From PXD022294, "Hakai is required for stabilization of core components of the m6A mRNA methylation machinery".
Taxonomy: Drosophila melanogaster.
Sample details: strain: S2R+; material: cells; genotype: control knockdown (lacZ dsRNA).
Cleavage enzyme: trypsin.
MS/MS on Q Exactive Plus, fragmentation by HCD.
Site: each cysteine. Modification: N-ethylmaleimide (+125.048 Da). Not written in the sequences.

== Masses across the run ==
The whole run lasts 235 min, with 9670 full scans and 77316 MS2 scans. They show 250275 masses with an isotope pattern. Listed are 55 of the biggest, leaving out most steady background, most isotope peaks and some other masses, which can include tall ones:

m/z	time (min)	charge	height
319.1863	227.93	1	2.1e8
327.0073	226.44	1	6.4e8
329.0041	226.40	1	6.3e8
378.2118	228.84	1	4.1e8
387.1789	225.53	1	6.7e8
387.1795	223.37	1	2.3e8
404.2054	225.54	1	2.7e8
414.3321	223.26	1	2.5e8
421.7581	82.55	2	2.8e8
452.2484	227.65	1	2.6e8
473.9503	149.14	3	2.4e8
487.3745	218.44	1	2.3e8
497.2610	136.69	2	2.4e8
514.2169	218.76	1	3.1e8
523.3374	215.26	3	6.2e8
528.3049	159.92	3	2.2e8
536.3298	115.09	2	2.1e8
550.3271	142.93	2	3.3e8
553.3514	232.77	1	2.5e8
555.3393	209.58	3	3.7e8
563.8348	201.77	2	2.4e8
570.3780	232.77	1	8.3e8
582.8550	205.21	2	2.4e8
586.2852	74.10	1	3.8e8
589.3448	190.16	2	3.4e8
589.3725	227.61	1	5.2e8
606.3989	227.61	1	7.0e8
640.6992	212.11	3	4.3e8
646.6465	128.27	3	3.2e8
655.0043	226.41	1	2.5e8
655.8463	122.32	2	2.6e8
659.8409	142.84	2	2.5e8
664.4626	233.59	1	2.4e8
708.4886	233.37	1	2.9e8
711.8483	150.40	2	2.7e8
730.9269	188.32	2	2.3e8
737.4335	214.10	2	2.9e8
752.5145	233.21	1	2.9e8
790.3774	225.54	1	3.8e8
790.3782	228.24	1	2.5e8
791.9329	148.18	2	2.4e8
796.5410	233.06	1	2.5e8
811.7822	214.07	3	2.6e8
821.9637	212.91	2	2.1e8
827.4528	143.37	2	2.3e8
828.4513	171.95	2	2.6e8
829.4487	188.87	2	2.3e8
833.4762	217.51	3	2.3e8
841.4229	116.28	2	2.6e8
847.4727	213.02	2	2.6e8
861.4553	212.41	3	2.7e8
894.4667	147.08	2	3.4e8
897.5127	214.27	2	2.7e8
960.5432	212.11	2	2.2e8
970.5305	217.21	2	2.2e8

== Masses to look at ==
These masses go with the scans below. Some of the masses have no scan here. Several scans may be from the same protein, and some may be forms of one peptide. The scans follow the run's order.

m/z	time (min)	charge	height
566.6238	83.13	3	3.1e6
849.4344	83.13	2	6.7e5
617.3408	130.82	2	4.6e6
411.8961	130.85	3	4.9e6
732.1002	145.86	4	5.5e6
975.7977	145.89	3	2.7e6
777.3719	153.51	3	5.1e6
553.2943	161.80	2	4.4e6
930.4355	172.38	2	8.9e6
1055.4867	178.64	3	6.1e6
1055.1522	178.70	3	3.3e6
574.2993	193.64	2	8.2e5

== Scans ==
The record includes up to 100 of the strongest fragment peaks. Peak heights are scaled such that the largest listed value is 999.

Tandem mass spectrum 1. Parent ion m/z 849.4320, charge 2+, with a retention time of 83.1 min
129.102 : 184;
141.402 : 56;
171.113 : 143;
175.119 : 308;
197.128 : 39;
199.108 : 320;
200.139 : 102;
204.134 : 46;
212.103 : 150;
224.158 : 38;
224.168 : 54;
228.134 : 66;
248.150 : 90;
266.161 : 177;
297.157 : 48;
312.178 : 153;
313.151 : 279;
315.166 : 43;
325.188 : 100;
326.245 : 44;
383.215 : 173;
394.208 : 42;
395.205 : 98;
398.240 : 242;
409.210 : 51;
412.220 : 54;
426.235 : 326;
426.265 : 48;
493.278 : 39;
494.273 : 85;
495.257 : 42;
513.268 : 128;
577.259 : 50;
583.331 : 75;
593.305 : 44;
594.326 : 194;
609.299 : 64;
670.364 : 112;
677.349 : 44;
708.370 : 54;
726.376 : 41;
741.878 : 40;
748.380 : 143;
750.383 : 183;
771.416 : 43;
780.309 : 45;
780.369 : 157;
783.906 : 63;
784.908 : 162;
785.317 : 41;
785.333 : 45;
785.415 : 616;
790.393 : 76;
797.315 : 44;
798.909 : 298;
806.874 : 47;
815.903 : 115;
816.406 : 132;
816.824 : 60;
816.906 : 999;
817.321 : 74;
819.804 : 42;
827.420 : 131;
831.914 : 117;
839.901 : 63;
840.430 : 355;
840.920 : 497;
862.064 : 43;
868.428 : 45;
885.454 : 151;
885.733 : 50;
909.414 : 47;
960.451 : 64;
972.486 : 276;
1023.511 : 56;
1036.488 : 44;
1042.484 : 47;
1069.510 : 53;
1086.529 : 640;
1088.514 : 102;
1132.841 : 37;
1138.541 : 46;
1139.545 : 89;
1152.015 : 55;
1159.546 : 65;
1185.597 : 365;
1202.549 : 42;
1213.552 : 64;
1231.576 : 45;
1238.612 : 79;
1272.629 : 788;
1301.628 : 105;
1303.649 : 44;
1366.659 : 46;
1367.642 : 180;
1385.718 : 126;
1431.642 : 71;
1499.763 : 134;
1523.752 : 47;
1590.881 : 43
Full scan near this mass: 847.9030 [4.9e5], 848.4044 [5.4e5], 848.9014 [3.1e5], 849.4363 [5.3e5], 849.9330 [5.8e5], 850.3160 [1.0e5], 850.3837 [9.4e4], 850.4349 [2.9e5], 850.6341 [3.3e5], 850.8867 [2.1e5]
Peptide call: TPNLSVNSNTSSLAHR
P(correct): 0.99
Fragment assignments: 175.119 y1, 312.178 y2, 383.215 y3, 583.331 y5, 670.364 y6, 771.416 y7, 885.454 y8, 972.486 y9, 1086.529 y10, 1185.597 y11, 593.305 y11++, 1272.629 y12, 1385.718 y13, 1499.763 y14, 750.383 y14++, 798.909 y15++, 199.108 b2, 313.151 b3, 426.235 b4, 513.268 b5, 726.376 b7, 1523.752 b15, 868.428 y8-NH3, 1069.510 y10-NH3, 790.393 y15-NH3++, 409.210 b4-NH3, 495.257 b5-H2O, 594.326 b6-H2O, 708.370 b7-H2O, 171.113 a2, 398.240 a4, 840.430 p-H2O++, 840.920 p-NH3++, 200.139 internal NL-CO, 212.103 internal PN, 228.134 internal NL, 297.157 internal NLS-H2O, 315.166 internal NLS, 325.188 internal PNL, 412.220 internal PNLS

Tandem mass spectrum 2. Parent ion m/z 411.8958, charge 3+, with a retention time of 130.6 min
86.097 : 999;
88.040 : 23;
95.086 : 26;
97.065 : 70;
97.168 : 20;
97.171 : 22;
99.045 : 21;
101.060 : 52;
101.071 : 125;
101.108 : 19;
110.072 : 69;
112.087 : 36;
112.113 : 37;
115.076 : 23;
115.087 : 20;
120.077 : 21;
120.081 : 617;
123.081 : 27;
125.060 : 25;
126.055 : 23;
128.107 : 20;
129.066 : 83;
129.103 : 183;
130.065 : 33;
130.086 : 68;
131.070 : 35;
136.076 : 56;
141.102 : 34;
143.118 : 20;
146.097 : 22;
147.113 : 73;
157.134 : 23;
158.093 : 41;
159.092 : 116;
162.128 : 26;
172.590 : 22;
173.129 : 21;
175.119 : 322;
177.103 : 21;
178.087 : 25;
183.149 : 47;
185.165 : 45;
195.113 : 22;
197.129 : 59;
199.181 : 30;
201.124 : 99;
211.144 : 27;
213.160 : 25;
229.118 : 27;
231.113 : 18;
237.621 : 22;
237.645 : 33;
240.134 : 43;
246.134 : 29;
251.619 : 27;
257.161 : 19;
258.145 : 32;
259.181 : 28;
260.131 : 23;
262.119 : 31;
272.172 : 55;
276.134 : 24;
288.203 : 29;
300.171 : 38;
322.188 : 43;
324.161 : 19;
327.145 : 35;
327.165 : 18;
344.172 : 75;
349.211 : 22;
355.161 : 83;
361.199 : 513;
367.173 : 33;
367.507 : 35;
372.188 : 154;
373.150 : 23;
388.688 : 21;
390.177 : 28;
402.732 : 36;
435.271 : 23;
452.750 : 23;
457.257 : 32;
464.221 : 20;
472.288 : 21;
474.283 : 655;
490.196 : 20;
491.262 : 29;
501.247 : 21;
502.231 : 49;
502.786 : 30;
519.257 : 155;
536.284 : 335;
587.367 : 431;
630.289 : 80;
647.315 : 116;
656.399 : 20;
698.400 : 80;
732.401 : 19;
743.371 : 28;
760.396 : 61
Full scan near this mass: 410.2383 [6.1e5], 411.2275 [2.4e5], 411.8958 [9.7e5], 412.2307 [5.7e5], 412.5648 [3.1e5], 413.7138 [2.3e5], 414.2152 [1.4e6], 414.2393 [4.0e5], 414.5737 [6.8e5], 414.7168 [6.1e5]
Peptide call: KENFQLLWR
P(correct): 0.99
Fragment assignments: 175.119 y1, 361.199 y2, 474.283 y3, 237.645 y3++, 587.367 y4, 258.145 b2, 372.188 b3, 519.257 b4, 260.131 b4++, 647.315 b5, 324.161 b5++, 760.396 b6, 158.093 y1-NH3, 344.172 y2-NH3, 172.590 y2-NH3++, 457.257 y3-NH3, 698.400 y5-NH3, 240.134 b2-H2O, 355.161 b3-NH3, 178.087 b3-NH3++, 501.247 b4-H2O, 502.231 b4-NH3, 251.619 b4-NH3++, 630.289 b5-NH3, 743.371 b6-NH3, 101.108 a1, 491.262 a4, 732.401 a6, 262.119 internal NF, 276.134 internal FQ, 300.171 internal LW, 390.177 internal NFQ, 86.097 immonium L/I, 101.071 immonium Q, 112.087 immonium R-NH3, 120.081 immonium F, 159.092 immonium W

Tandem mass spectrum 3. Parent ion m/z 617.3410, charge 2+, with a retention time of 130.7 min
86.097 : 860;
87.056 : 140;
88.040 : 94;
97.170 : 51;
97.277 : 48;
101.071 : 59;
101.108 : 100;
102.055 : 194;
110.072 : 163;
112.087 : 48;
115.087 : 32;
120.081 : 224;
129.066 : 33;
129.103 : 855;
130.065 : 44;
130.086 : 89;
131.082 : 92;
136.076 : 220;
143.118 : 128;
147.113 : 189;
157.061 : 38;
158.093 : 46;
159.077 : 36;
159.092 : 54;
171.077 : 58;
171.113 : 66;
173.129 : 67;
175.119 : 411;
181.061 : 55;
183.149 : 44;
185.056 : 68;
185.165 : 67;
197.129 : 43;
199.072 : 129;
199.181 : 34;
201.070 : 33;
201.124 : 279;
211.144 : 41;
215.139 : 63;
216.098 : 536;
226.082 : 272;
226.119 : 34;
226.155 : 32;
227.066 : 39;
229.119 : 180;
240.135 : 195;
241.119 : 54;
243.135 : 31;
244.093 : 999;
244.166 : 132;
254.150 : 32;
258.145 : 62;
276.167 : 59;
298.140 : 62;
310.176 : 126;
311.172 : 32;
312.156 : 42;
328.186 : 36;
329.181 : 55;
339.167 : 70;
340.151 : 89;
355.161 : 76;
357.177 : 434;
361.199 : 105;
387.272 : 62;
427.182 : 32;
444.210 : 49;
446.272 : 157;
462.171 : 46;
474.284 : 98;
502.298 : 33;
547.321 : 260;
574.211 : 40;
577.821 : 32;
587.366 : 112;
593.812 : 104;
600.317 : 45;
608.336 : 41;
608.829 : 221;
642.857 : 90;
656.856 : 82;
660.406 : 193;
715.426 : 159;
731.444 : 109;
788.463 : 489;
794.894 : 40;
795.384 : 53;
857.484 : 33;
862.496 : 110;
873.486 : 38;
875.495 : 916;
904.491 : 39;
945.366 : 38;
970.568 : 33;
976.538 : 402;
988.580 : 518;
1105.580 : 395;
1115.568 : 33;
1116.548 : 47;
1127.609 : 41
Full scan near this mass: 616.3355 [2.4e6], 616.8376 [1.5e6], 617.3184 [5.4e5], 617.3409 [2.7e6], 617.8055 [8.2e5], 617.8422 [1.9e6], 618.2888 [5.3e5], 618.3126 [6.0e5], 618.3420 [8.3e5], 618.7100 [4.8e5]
Same neutral mass as scan 2, at another charge and at about the same time. Shared peaks include that scan's b2, y1, y2, y3 and y4.
Peptide call: KENFQLLWR
P(correct): 0.99
Fragment assignments: 175.119 y1, 361.199 y2, 474.284 y3, 587.366 y4, 715.426 y5, 862.496 y6, 976.538 y7, 1105.580 y8, 258.145 b2, 873.486 b7, 158.093 y1-NH3, 240.135 b2-H2O, 241.119 b2-NH3, 355.161 b3-NH3, 101.108 a1, 608.336 p-H2O++, 608.829 p-NH3++, 86.097 immonium L/I, 87.056 immonium N, 101.071 immonium Q, 102.055 immonium E, 112.087 immonium R-NH3, 120.081 immonium F, 159.092 immonium W
Apparently also in the isolation window: NELSGALTGLTR, charge 2, m/z 616.34; its peaks: 244.093 b2, 276.167 y2, 357.177 b3, 444.210 b4, 446.272 y4, 547.321 y5, 660.406 y6, 731.444 y7, 788.463 y8, 875.495 y9, 988.580 y10

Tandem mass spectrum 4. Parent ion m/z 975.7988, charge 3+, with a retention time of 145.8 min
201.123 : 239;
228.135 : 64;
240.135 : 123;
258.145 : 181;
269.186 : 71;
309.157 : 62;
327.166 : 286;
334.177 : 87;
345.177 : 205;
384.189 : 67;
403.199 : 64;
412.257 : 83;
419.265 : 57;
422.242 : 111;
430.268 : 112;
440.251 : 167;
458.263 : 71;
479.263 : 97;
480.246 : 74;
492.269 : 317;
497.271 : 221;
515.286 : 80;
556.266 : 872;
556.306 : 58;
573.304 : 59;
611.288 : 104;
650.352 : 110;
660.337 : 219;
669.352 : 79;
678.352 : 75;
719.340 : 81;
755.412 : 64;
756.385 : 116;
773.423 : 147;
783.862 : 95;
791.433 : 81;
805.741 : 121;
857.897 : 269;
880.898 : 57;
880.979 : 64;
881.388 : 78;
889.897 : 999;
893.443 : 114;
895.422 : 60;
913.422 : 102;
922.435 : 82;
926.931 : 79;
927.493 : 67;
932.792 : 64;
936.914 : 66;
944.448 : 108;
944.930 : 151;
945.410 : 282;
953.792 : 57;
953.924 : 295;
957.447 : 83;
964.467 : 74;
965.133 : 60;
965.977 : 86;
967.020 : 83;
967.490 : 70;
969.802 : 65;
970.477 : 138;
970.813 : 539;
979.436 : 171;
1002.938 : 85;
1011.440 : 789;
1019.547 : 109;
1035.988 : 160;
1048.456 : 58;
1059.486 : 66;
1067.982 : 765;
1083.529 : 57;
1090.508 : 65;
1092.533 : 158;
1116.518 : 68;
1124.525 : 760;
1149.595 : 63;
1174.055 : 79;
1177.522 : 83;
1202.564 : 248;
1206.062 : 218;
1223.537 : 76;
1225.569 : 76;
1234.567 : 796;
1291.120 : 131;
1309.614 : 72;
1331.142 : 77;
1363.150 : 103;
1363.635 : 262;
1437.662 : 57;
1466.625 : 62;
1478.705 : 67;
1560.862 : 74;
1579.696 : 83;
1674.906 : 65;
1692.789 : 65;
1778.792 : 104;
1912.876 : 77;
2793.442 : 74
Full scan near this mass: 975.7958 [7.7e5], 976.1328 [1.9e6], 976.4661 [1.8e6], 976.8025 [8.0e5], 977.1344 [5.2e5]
Peptide call: SLGSLGYLLDQPDEGASNSQHSIPHM[Oxidation]R
P(correct): 0.99
Fragment assignments: 556.266 y4, 669.352 y5, 756.385 y6, 893.443 y7, 1309.614 y11, 1437.662 y13, 719.340 y13++, 783.862 y14++, 1778.792 y16, 889.897 y16++, 953.924 y17++, 1011.440 y18++, 1067.982 y19++, 1124.525 y20++, 1206.062 y21++, 1234.567 y22++, 1291.120 y23++, 1363.150 y25++, 201.123 b2, 258.145 b3, 345.177 b4, 458.263 b5, 515.286 b6, 678.352 b7, 791.433 b8, 1019.547 b10, 492.269 y4-CH4SO, 1090.508 y9-H2O, 1363.635 y12-NH3, 857.897 y16-CH4SO++, 880.898 y16-H2O++, 881.388 y16-NH3++, 944.930 y17-H2O++, 945.410 y17-NH3++, 1002.938 y18-NH3++, 1035.988 y19-CH4SO++, 1059.486 y19-NH3++, 1092.533 y20-CH4SO++, 1174.055 y21-CH4SO++, 1202.564 y22-CH4SO++, 1331.142 y25-CH4SO++, 240.135 b3-H2O, 327.166 b4-H2O, 440.251 b5-H2O, 497.271 b6-H2O, 660.337 b7-H2O, 773.423 b8-H2O, 1225.569 b24-NH3++, 430.268 a5, 650.352 a7, 969.802 p-H2O+++, 334.177 internal LGY

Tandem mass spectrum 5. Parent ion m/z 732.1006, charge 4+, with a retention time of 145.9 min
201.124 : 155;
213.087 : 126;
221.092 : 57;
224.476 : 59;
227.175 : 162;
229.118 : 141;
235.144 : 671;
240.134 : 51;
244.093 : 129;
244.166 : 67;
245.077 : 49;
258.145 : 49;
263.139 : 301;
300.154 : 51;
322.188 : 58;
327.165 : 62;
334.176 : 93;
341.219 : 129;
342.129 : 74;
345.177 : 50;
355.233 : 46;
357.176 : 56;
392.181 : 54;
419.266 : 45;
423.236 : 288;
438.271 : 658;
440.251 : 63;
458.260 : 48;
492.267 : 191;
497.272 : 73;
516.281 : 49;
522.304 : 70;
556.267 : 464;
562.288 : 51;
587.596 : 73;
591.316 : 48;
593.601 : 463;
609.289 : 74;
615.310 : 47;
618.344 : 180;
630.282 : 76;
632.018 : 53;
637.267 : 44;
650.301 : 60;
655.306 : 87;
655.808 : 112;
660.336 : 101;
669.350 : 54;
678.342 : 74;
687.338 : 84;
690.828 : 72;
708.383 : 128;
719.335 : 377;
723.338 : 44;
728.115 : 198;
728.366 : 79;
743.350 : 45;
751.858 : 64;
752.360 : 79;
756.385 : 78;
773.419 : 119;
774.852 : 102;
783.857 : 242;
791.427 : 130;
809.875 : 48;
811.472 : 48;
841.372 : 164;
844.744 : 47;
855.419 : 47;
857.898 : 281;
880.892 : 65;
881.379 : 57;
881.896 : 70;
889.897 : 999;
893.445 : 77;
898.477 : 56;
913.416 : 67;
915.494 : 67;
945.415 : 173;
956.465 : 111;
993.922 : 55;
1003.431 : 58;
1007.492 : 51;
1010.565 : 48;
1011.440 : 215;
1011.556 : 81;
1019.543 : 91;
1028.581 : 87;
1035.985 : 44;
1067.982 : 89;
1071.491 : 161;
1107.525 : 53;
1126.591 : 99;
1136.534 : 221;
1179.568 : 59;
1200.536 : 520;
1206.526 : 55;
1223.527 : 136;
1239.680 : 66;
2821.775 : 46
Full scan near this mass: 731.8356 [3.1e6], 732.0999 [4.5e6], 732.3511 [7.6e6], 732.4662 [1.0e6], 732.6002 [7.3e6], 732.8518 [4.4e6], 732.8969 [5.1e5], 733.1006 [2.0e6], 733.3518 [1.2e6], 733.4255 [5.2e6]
The same neutral mass as scan 4, at another charge and at about the same time. The peaks in common include scan 4's y5, y6, y7, y13++, y14++, y16++, y18++ and y19++.
Peptide call: SLGSLGYLLDQPDEGASNSQHSIPHM[Oxidation]R
P(correct): 0.99
Fragment assignments: 556.267 y4, 669.350 y5, 756.385 y6, 893.445 y7, 655.306 y11++, 690.828 y12++, 719.335 y13++, 783.857 y14++, 841.372 y15++, 889.897 y16++, 593.601 y16+++, 1011.440 y18++, 1067.982 y19++, 201.124 b2, 258.145 b3, 345.177 b4, 458.260 b5, 678.342 b7, 791.427 b8, 1019.543 b10, 492.267 y4-CH4SO, 687.338 y13-CH4SO++, 751.858 y14-CH4SO++, 774.852 y14-H2O++, 857.898 y16-CH4SO++, 880.892 y16-H2O++, 881.379 y16-NH3++, 945.415 y17-NH3++, 1035.985 y19-CH4SO++, 240.134 b3-H2O, 327.165 b4-H2O, 440.251 b5-H2O, 497.272 b6-H2O, 660.336 b7-H2O, 773.419 b8-H2O, 334.176 internal LGY, 342.129 internal PDE, 357.176 internal LDQ, 655.808 y11++ 13C, 752.360 y14-CH4SO++ 13C

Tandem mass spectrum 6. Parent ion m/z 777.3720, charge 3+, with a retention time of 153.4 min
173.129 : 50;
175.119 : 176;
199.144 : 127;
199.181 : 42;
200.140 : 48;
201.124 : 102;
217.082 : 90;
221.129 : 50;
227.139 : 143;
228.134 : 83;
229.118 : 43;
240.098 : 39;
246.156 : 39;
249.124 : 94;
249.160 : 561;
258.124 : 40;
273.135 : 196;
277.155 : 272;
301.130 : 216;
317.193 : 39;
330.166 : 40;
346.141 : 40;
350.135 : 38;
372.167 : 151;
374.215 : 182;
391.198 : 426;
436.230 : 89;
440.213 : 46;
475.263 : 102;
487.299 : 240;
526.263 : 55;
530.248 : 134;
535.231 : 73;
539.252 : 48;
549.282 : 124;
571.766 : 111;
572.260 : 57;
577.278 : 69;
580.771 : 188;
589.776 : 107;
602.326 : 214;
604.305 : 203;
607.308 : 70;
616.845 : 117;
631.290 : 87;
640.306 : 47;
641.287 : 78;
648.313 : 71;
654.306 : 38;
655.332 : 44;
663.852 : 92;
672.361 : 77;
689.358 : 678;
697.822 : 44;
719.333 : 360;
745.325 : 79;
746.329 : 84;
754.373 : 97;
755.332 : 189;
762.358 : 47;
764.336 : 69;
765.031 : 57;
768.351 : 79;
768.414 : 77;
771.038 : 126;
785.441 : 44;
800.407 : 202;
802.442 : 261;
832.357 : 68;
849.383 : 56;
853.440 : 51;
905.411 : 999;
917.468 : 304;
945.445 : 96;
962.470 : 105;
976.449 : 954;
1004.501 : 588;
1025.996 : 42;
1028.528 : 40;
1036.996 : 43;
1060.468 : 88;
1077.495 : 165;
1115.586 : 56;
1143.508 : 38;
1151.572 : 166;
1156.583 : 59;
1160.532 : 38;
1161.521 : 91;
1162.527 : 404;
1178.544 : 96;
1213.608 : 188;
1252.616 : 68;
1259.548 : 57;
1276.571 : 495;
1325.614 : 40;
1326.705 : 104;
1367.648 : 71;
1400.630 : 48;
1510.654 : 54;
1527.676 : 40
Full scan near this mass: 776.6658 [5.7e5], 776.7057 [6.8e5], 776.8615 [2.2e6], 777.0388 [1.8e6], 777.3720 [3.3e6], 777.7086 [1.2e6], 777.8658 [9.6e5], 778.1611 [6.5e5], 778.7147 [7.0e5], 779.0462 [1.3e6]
Peptide call: QQGRYESIDTFSDISDLGAAR via the M+1 peak
P(correct): 0.99
Fragment assignments: 175.119 y1, 246.156 y2, 317.193 y3, 374.215 y4, 487.299 y5, 602.326 y6, 689.358 y7, 802.442 y8, 917.468 y9, 1004.501 y10, 1151.572 y11, 1252.616 y12, 1367.648 y13, 1036.996 y19++, 762.358 b6, 849.383 b7, 962.470 b8, 1077.495 b9, 539.252 b9++, 1178.544 b10, 589.776 b10++, 1325.614 b11, 1527.676 b13, 764.336 b13++, 240.098 b2-NH3, 745.325 b6-NH3, 832.357 b7-NH3, 945.445 b8-NH3, 1060.468 b9-NH3, 530.248 b9-H2O++, 1160.532 b10-H2O, 1161.521 b10-NH3, 580.771 b10-H2O++, 654.306 b11-H2O++, 697.822 b12-H2O++, 1510.654 b13-NH3, 755.332 b13-H2O++, 771.038 p-H2O+++, 330.166 internal ESI, 350.135 internal FSD, 746.329 b6-NH3 13C, 1162.527 b10-NH3 13C

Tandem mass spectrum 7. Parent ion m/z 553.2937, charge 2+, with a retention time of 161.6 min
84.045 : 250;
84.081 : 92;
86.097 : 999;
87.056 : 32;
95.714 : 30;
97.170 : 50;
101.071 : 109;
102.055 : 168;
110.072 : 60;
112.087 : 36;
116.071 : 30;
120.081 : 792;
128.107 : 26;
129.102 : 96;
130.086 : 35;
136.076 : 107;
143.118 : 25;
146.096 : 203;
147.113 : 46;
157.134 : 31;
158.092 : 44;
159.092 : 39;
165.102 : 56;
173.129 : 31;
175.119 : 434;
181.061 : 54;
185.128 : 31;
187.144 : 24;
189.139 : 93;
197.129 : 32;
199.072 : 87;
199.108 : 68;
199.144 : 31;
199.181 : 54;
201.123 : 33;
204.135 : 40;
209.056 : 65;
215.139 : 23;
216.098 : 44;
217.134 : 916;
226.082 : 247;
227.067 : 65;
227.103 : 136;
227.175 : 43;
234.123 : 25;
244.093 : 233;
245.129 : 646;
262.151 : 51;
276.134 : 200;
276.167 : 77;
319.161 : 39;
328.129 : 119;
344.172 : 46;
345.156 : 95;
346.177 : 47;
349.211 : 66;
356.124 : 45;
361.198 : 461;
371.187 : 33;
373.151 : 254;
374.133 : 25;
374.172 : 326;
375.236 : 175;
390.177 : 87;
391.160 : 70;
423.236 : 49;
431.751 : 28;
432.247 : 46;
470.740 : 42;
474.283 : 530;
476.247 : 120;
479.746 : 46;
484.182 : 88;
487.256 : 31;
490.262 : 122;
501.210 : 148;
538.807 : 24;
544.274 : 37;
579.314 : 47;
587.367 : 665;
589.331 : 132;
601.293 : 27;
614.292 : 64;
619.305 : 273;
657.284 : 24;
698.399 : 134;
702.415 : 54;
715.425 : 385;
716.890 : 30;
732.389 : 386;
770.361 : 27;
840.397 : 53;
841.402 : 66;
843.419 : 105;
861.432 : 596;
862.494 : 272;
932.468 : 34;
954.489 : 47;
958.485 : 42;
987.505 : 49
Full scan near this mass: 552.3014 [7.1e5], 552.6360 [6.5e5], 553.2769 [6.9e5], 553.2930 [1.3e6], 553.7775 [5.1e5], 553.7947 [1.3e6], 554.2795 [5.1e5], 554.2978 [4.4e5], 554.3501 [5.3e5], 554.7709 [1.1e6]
Against scan 2, this peptide measures about 128.09 Da lighter. The peaks in common include scan 2's y1, y2, y3 and y4. Shifted by that mass: that scan's b3 to 244.093 (b2 here), b4 to 391.160 (b3 here).
Peptide call: ENFQLLWR
P(correct): 0.99
Fragment assignments: 175.119 y1, 361.198 y2, 474.283 y3, 587.367 y4, 715.425 y5, 862.494 y6, 431.751 y6++, 244.093 b2, 391.160 b3, 158.092 y1-NH3, 344.172 y2-NH3, 698.399 y5-NH3, 423.236 y6-NH3++, 226.082 b2-H2O, 227.067 b2-NH3, 373.151 b3-H2O, 374.133 b3-NH3, 501.210 b4-H2O, 614.292 b5-H2O, 102.055 a1, 216.098 a2, 199.181 internal LL-CO, 227.175 internal LL, 276.134 internal FQ, 390.177 internal NFQ, 84.045 immonium E-H2O, 86.097 immonium L/I, 87.056 immonium N, 101.071 immonium Q, 112.087 immonium R-NH3, 120.081 immonium F, 159.092 immonium W
Apparently also in the isolation window: FAHENGIALIIAETR, charge 3, m/z 552.30; its peaks: 276.167 y2, 476.247 y4, 589.331 y5, 702.415 y6, 840.397 b8

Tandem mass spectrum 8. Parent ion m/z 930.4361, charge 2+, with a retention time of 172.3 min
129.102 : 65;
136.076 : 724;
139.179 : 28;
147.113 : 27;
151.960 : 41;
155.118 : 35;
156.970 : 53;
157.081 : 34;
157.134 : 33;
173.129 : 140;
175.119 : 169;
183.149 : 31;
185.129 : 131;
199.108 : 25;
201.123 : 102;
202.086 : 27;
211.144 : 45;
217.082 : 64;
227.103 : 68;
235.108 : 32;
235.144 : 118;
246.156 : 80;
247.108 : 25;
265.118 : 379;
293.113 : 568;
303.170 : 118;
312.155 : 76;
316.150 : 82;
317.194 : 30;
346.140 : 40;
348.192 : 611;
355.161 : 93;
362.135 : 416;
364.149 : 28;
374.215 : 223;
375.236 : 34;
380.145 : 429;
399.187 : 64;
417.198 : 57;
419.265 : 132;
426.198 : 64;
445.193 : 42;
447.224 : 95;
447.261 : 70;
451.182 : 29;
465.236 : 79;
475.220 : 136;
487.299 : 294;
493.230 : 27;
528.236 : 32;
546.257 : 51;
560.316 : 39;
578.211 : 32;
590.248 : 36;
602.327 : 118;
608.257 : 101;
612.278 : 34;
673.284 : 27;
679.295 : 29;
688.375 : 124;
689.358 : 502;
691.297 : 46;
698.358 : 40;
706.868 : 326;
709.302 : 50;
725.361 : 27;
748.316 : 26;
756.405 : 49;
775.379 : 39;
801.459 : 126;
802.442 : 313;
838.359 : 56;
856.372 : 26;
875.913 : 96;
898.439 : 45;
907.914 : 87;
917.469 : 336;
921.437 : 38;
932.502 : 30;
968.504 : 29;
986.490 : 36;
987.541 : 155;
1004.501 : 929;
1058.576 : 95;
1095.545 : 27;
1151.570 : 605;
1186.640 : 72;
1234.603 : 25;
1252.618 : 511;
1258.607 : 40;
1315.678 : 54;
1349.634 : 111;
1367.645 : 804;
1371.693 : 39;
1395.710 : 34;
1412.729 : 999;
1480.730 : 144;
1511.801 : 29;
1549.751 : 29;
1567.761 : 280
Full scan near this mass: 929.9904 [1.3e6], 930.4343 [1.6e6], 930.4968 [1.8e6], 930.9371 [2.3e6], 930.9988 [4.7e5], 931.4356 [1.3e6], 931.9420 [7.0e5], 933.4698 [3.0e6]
Peptide call: YESIDTFSDISDLGAAR
P(correct): 0.99
Fragment assignments: 175.119 y1, 246.156 y2, 317.194 y3, 374.215 y4, 487.299 y5, 602.327 y6, 689.358 y7, 802.442 y8, 917.469 y9, 1004.501 y10, 1151.570 y11, 1252.618 y12, 1367.645 y13, 1480.730 y14, 1567.761 y15, 293.113 b2, 380.145 b3, 493.230 b4, 608.257 b5, 709.302 b6, 856.372 b7, 986.490 y10-H2O, 1234.603 y12-H2O, 1349.634 y13-H2O, 1549.751 y15-H2O, 775.379 y15-H2O++, 362.135 b3-H2O, 475.220 b4-H2O, 590.248 b5-H2O, 691.297 b6-H2O, 838.359 b7-H2O, 265.118 a2, 465.236 a4, 921.437 p-H2O++, 173.129 internal SI-CO, 201.123 internal SI, 217.082 internal ES, 235.108 internal FS, 316.150 internal SID, 346.140 internal DTF-H2O, 364.149 internal DTF, 417.198 internal SIDT, 445.193 internal ESID, 451.182 internal DTFS, 136.076 immonium Y

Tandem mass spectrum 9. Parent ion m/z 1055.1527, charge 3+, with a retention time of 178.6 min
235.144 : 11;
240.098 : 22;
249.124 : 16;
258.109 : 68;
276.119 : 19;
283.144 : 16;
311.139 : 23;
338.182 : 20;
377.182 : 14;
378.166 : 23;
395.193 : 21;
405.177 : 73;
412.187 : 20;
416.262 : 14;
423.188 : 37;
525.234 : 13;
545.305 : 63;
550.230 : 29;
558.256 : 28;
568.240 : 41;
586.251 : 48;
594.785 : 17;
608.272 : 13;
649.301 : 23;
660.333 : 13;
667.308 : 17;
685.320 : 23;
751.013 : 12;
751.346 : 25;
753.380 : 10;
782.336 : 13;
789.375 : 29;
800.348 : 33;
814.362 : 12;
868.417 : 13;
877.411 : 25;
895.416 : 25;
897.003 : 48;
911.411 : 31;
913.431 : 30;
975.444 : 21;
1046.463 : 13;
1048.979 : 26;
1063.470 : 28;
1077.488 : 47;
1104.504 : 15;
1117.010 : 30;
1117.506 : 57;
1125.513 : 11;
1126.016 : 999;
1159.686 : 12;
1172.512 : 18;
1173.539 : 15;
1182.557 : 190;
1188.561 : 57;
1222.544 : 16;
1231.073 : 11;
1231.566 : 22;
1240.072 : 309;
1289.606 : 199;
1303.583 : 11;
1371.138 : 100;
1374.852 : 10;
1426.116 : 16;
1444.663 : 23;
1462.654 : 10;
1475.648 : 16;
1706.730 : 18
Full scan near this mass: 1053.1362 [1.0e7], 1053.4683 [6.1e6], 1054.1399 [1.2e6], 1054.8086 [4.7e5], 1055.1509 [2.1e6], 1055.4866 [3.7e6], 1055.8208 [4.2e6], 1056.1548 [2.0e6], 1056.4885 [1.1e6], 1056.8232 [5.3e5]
Peptide call: SSTFYVDLPGFQGTATSTDAGRDEDELQR
P(correct): 0.99
Fragment assignments: 416.262 y3, 545.305 y4, 660.333 y5, 789.375 y6, 395.193 y6++, 1188.561 y10, 594.785 y10++, 1303.583 y11, 911.411 y17++, 975.444 y18++, 1048.979 y19++, 1077.488 y20++, 1126.016 y21++, 1182.557 y22++, 1240.072 y23++, 1289.606 y24++, 1371.138 y25++, 1444.663 y26++, 276.119 b3, 423.188 b4, 586.251 b5, 685.320 b6, 800.348 b7, 913.431 b8, 1117.010 y21-H2O++, 1231.073 y23-H2O++, 1231.566 y23-NH3++, 258.109 b3-H2O, 405.177 b4-H2O, 568.240 b5-H2O, 667.308 b6-H2O, 782.336 b7-H2O, 895.416 b8-H2O, 558.256 a5, 249.124 internal TF, 283.144 internal FY-CO, 311.139 internal FY, 378.166 internal YVD, 412.187 internal TFY, 525.234 internal FYVD, 1117.506 y21-H2O++ 13C

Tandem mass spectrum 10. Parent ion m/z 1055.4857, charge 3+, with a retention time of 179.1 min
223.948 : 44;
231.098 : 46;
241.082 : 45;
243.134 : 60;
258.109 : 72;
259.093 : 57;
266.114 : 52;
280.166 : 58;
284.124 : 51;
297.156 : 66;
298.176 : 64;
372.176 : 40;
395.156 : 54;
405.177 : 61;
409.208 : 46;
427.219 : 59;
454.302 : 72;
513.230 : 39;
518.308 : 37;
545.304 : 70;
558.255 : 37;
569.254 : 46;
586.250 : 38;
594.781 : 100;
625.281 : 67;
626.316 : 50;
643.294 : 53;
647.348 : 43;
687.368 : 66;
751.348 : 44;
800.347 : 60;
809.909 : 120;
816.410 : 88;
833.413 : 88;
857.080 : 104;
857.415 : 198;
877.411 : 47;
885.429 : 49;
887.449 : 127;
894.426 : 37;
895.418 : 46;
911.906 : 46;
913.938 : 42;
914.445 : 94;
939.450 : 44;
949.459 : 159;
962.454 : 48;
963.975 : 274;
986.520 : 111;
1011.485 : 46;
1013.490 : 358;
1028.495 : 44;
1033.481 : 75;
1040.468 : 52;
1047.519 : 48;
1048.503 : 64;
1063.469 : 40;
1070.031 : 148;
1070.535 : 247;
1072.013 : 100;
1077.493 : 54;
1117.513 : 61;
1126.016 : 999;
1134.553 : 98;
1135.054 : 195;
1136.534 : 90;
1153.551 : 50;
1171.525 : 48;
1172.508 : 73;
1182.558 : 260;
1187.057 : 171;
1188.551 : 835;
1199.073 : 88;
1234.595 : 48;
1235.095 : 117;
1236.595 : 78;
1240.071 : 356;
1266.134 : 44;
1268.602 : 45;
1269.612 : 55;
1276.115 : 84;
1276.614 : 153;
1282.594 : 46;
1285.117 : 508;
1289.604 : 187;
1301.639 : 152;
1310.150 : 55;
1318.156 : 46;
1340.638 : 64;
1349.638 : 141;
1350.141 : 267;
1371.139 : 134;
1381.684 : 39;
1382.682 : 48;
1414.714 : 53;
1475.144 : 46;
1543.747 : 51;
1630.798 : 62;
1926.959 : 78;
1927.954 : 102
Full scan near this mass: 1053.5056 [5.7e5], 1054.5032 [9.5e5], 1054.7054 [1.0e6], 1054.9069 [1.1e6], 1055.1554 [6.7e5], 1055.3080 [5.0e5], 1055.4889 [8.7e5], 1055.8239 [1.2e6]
Peptide call: SSTFYVDLPGFQGTATSTDAGRDEDELQR via the M+1 peak
P(correct): 0.90
Fragment assignments: 545.304 y4, 1188.551 y10, 594.781 y10++, 1077.493 y20++, 1126.016 y21++, 1182.558 y22++, 1240.071 y23++, 1289.604 y24++, 1371.139 y25++, 586.250 b5, 800.347 b7, 1171.525 y10-NH3, 1040.468 y19-NH3++, 258.109 b3-H2O, 405.177 b4-H2O, 895.418 b8-H2O, 558.255 a5

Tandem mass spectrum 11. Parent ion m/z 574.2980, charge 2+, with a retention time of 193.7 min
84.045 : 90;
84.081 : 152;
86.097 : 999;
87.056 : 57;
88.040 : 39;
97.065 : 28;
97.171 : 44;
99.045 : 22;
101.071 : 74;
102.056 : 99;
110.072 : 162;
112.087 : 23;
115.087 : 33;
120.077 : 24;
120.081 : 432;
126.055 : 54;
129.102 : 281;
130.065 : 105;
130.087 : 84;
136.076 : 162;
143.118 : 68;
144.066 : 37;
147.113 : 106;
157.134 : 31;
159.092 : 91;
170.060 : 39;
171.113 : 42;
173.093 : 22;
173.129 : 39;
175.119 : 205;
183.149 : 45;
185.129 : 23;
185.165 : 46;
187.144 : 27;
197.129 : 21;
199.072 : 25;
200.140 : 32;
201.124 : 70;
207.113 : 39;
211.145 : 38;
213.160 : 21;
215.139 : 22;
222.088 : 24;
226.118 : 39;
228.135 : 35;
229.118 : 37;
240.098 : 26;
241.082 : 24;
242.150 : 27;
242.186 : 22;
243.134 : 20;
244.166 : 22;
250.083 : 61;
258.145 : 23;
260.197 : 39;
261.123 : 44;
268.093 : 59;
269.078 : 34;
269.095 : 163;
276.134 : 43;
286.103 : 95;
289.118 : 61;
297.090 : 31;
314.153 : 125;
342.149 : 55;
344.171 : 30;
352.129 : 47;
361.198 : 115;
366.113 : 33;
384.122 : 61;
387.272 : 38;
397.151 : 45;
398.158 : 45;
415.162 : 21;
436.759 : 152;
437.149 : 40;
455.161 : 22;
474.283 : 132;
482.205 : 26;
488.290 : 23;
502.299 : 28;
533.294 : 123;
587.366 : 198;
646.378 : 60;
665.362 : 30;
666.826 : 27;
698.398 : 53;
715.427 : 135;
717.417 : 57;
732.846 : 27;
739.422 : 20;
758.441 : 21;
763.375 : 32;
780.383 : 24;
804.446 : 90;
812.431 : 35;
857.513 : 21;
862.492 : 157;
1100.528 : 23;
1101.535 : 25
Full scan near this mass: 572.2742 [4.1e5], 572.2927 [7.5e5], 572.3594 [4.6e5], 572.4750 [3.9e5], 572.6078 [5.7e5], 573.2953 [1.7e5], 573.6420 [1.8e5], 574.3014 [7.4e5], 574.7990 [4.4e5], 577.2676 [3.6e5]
Compared with scan 7, this peptide measures about 42.01 Da heavier. Shared peaks include that scan's y1, y2, y3, y4, y5 and y6. Shifted by that mass: that scan's b2 to 286.103.
Peptide call: [Acetyl]-ENFQLLWR
P(correct): 0.80
Lower-ranked matches: another sequence or form (prob. 0.20)
Fragment assignments: 175.119 y1, 361.198 y2, 474.283 y3, 587.366 y4, 715.427 y5, 862.492 y6, 286.103 b2, 344.171 y2-NH3, 698.398 y5-NH3, 268.093 b2-H2O, 269.078 b2-NH3, 415.162 b3-H2O, 144.066 a1, 502.299 internal FQLL, 84.045 immonium E-H2O, 86.097 immonium L/I, 87.056 immonium N, 101.071 immonium Q, 102.056 immonium E, 112.087 immonium R-NH3, 120.081 immonium F, 159.092 immonium W

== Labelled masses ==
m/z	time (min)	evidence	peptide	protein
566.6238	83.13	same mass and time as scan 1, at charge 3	TPNLSVNSNTSSLAHR	Tbc1d8-9
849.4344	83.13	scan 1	TPNLSVNSNTSSLAHR	Tbc1d8-9
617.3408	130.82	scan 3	KENFQLLWR	Tbc1d8-9
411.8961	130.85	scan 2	KENFQLLWR	Tbc1d8-9
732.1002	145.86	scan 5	SLGSLGYLLDQPDEGASNSQHSIPHM[Oxidation]R	Tbc1d8-9
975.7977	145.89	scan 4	SLGSLGYLLDQPDEGASNSQHSIPHM[Oxidation]R	Tbc1d8-9
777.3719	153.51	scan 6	QQGRYESIDTFSDISDLGAAR via the M+1 peak	Tbc1d8-9
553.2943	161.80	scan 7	ENFQLLWR	Tbc1d8-9
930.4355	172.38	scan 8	YESIDTFSDISDLGAAR	Tbc1d8-9
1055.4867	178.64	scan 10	SSTFYVDLPGFQGTATSTDAGRDEDELQR via the M+1 peak	Tbc1d8-9
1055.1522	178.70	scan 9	SSTFYVDLPGFQGTATSTDAGRDEDELQR	Tbc1d8-9
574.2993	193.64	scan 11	[Acetyl]-ENFQLLWR (uncertain)	Tbc1d8-9, if the peptide is right

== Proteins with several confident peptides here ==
- Scans 1, 2, 3, 4, 5, 6, 7, 8, 9 and 10: 7 peptides of GH16847p (Tbc1d8-9, Q9VP46). These scans cover residues 981-1025, 1029-1049 and 1108-1143 of its 1291 residues. Scan 11 may belong here too.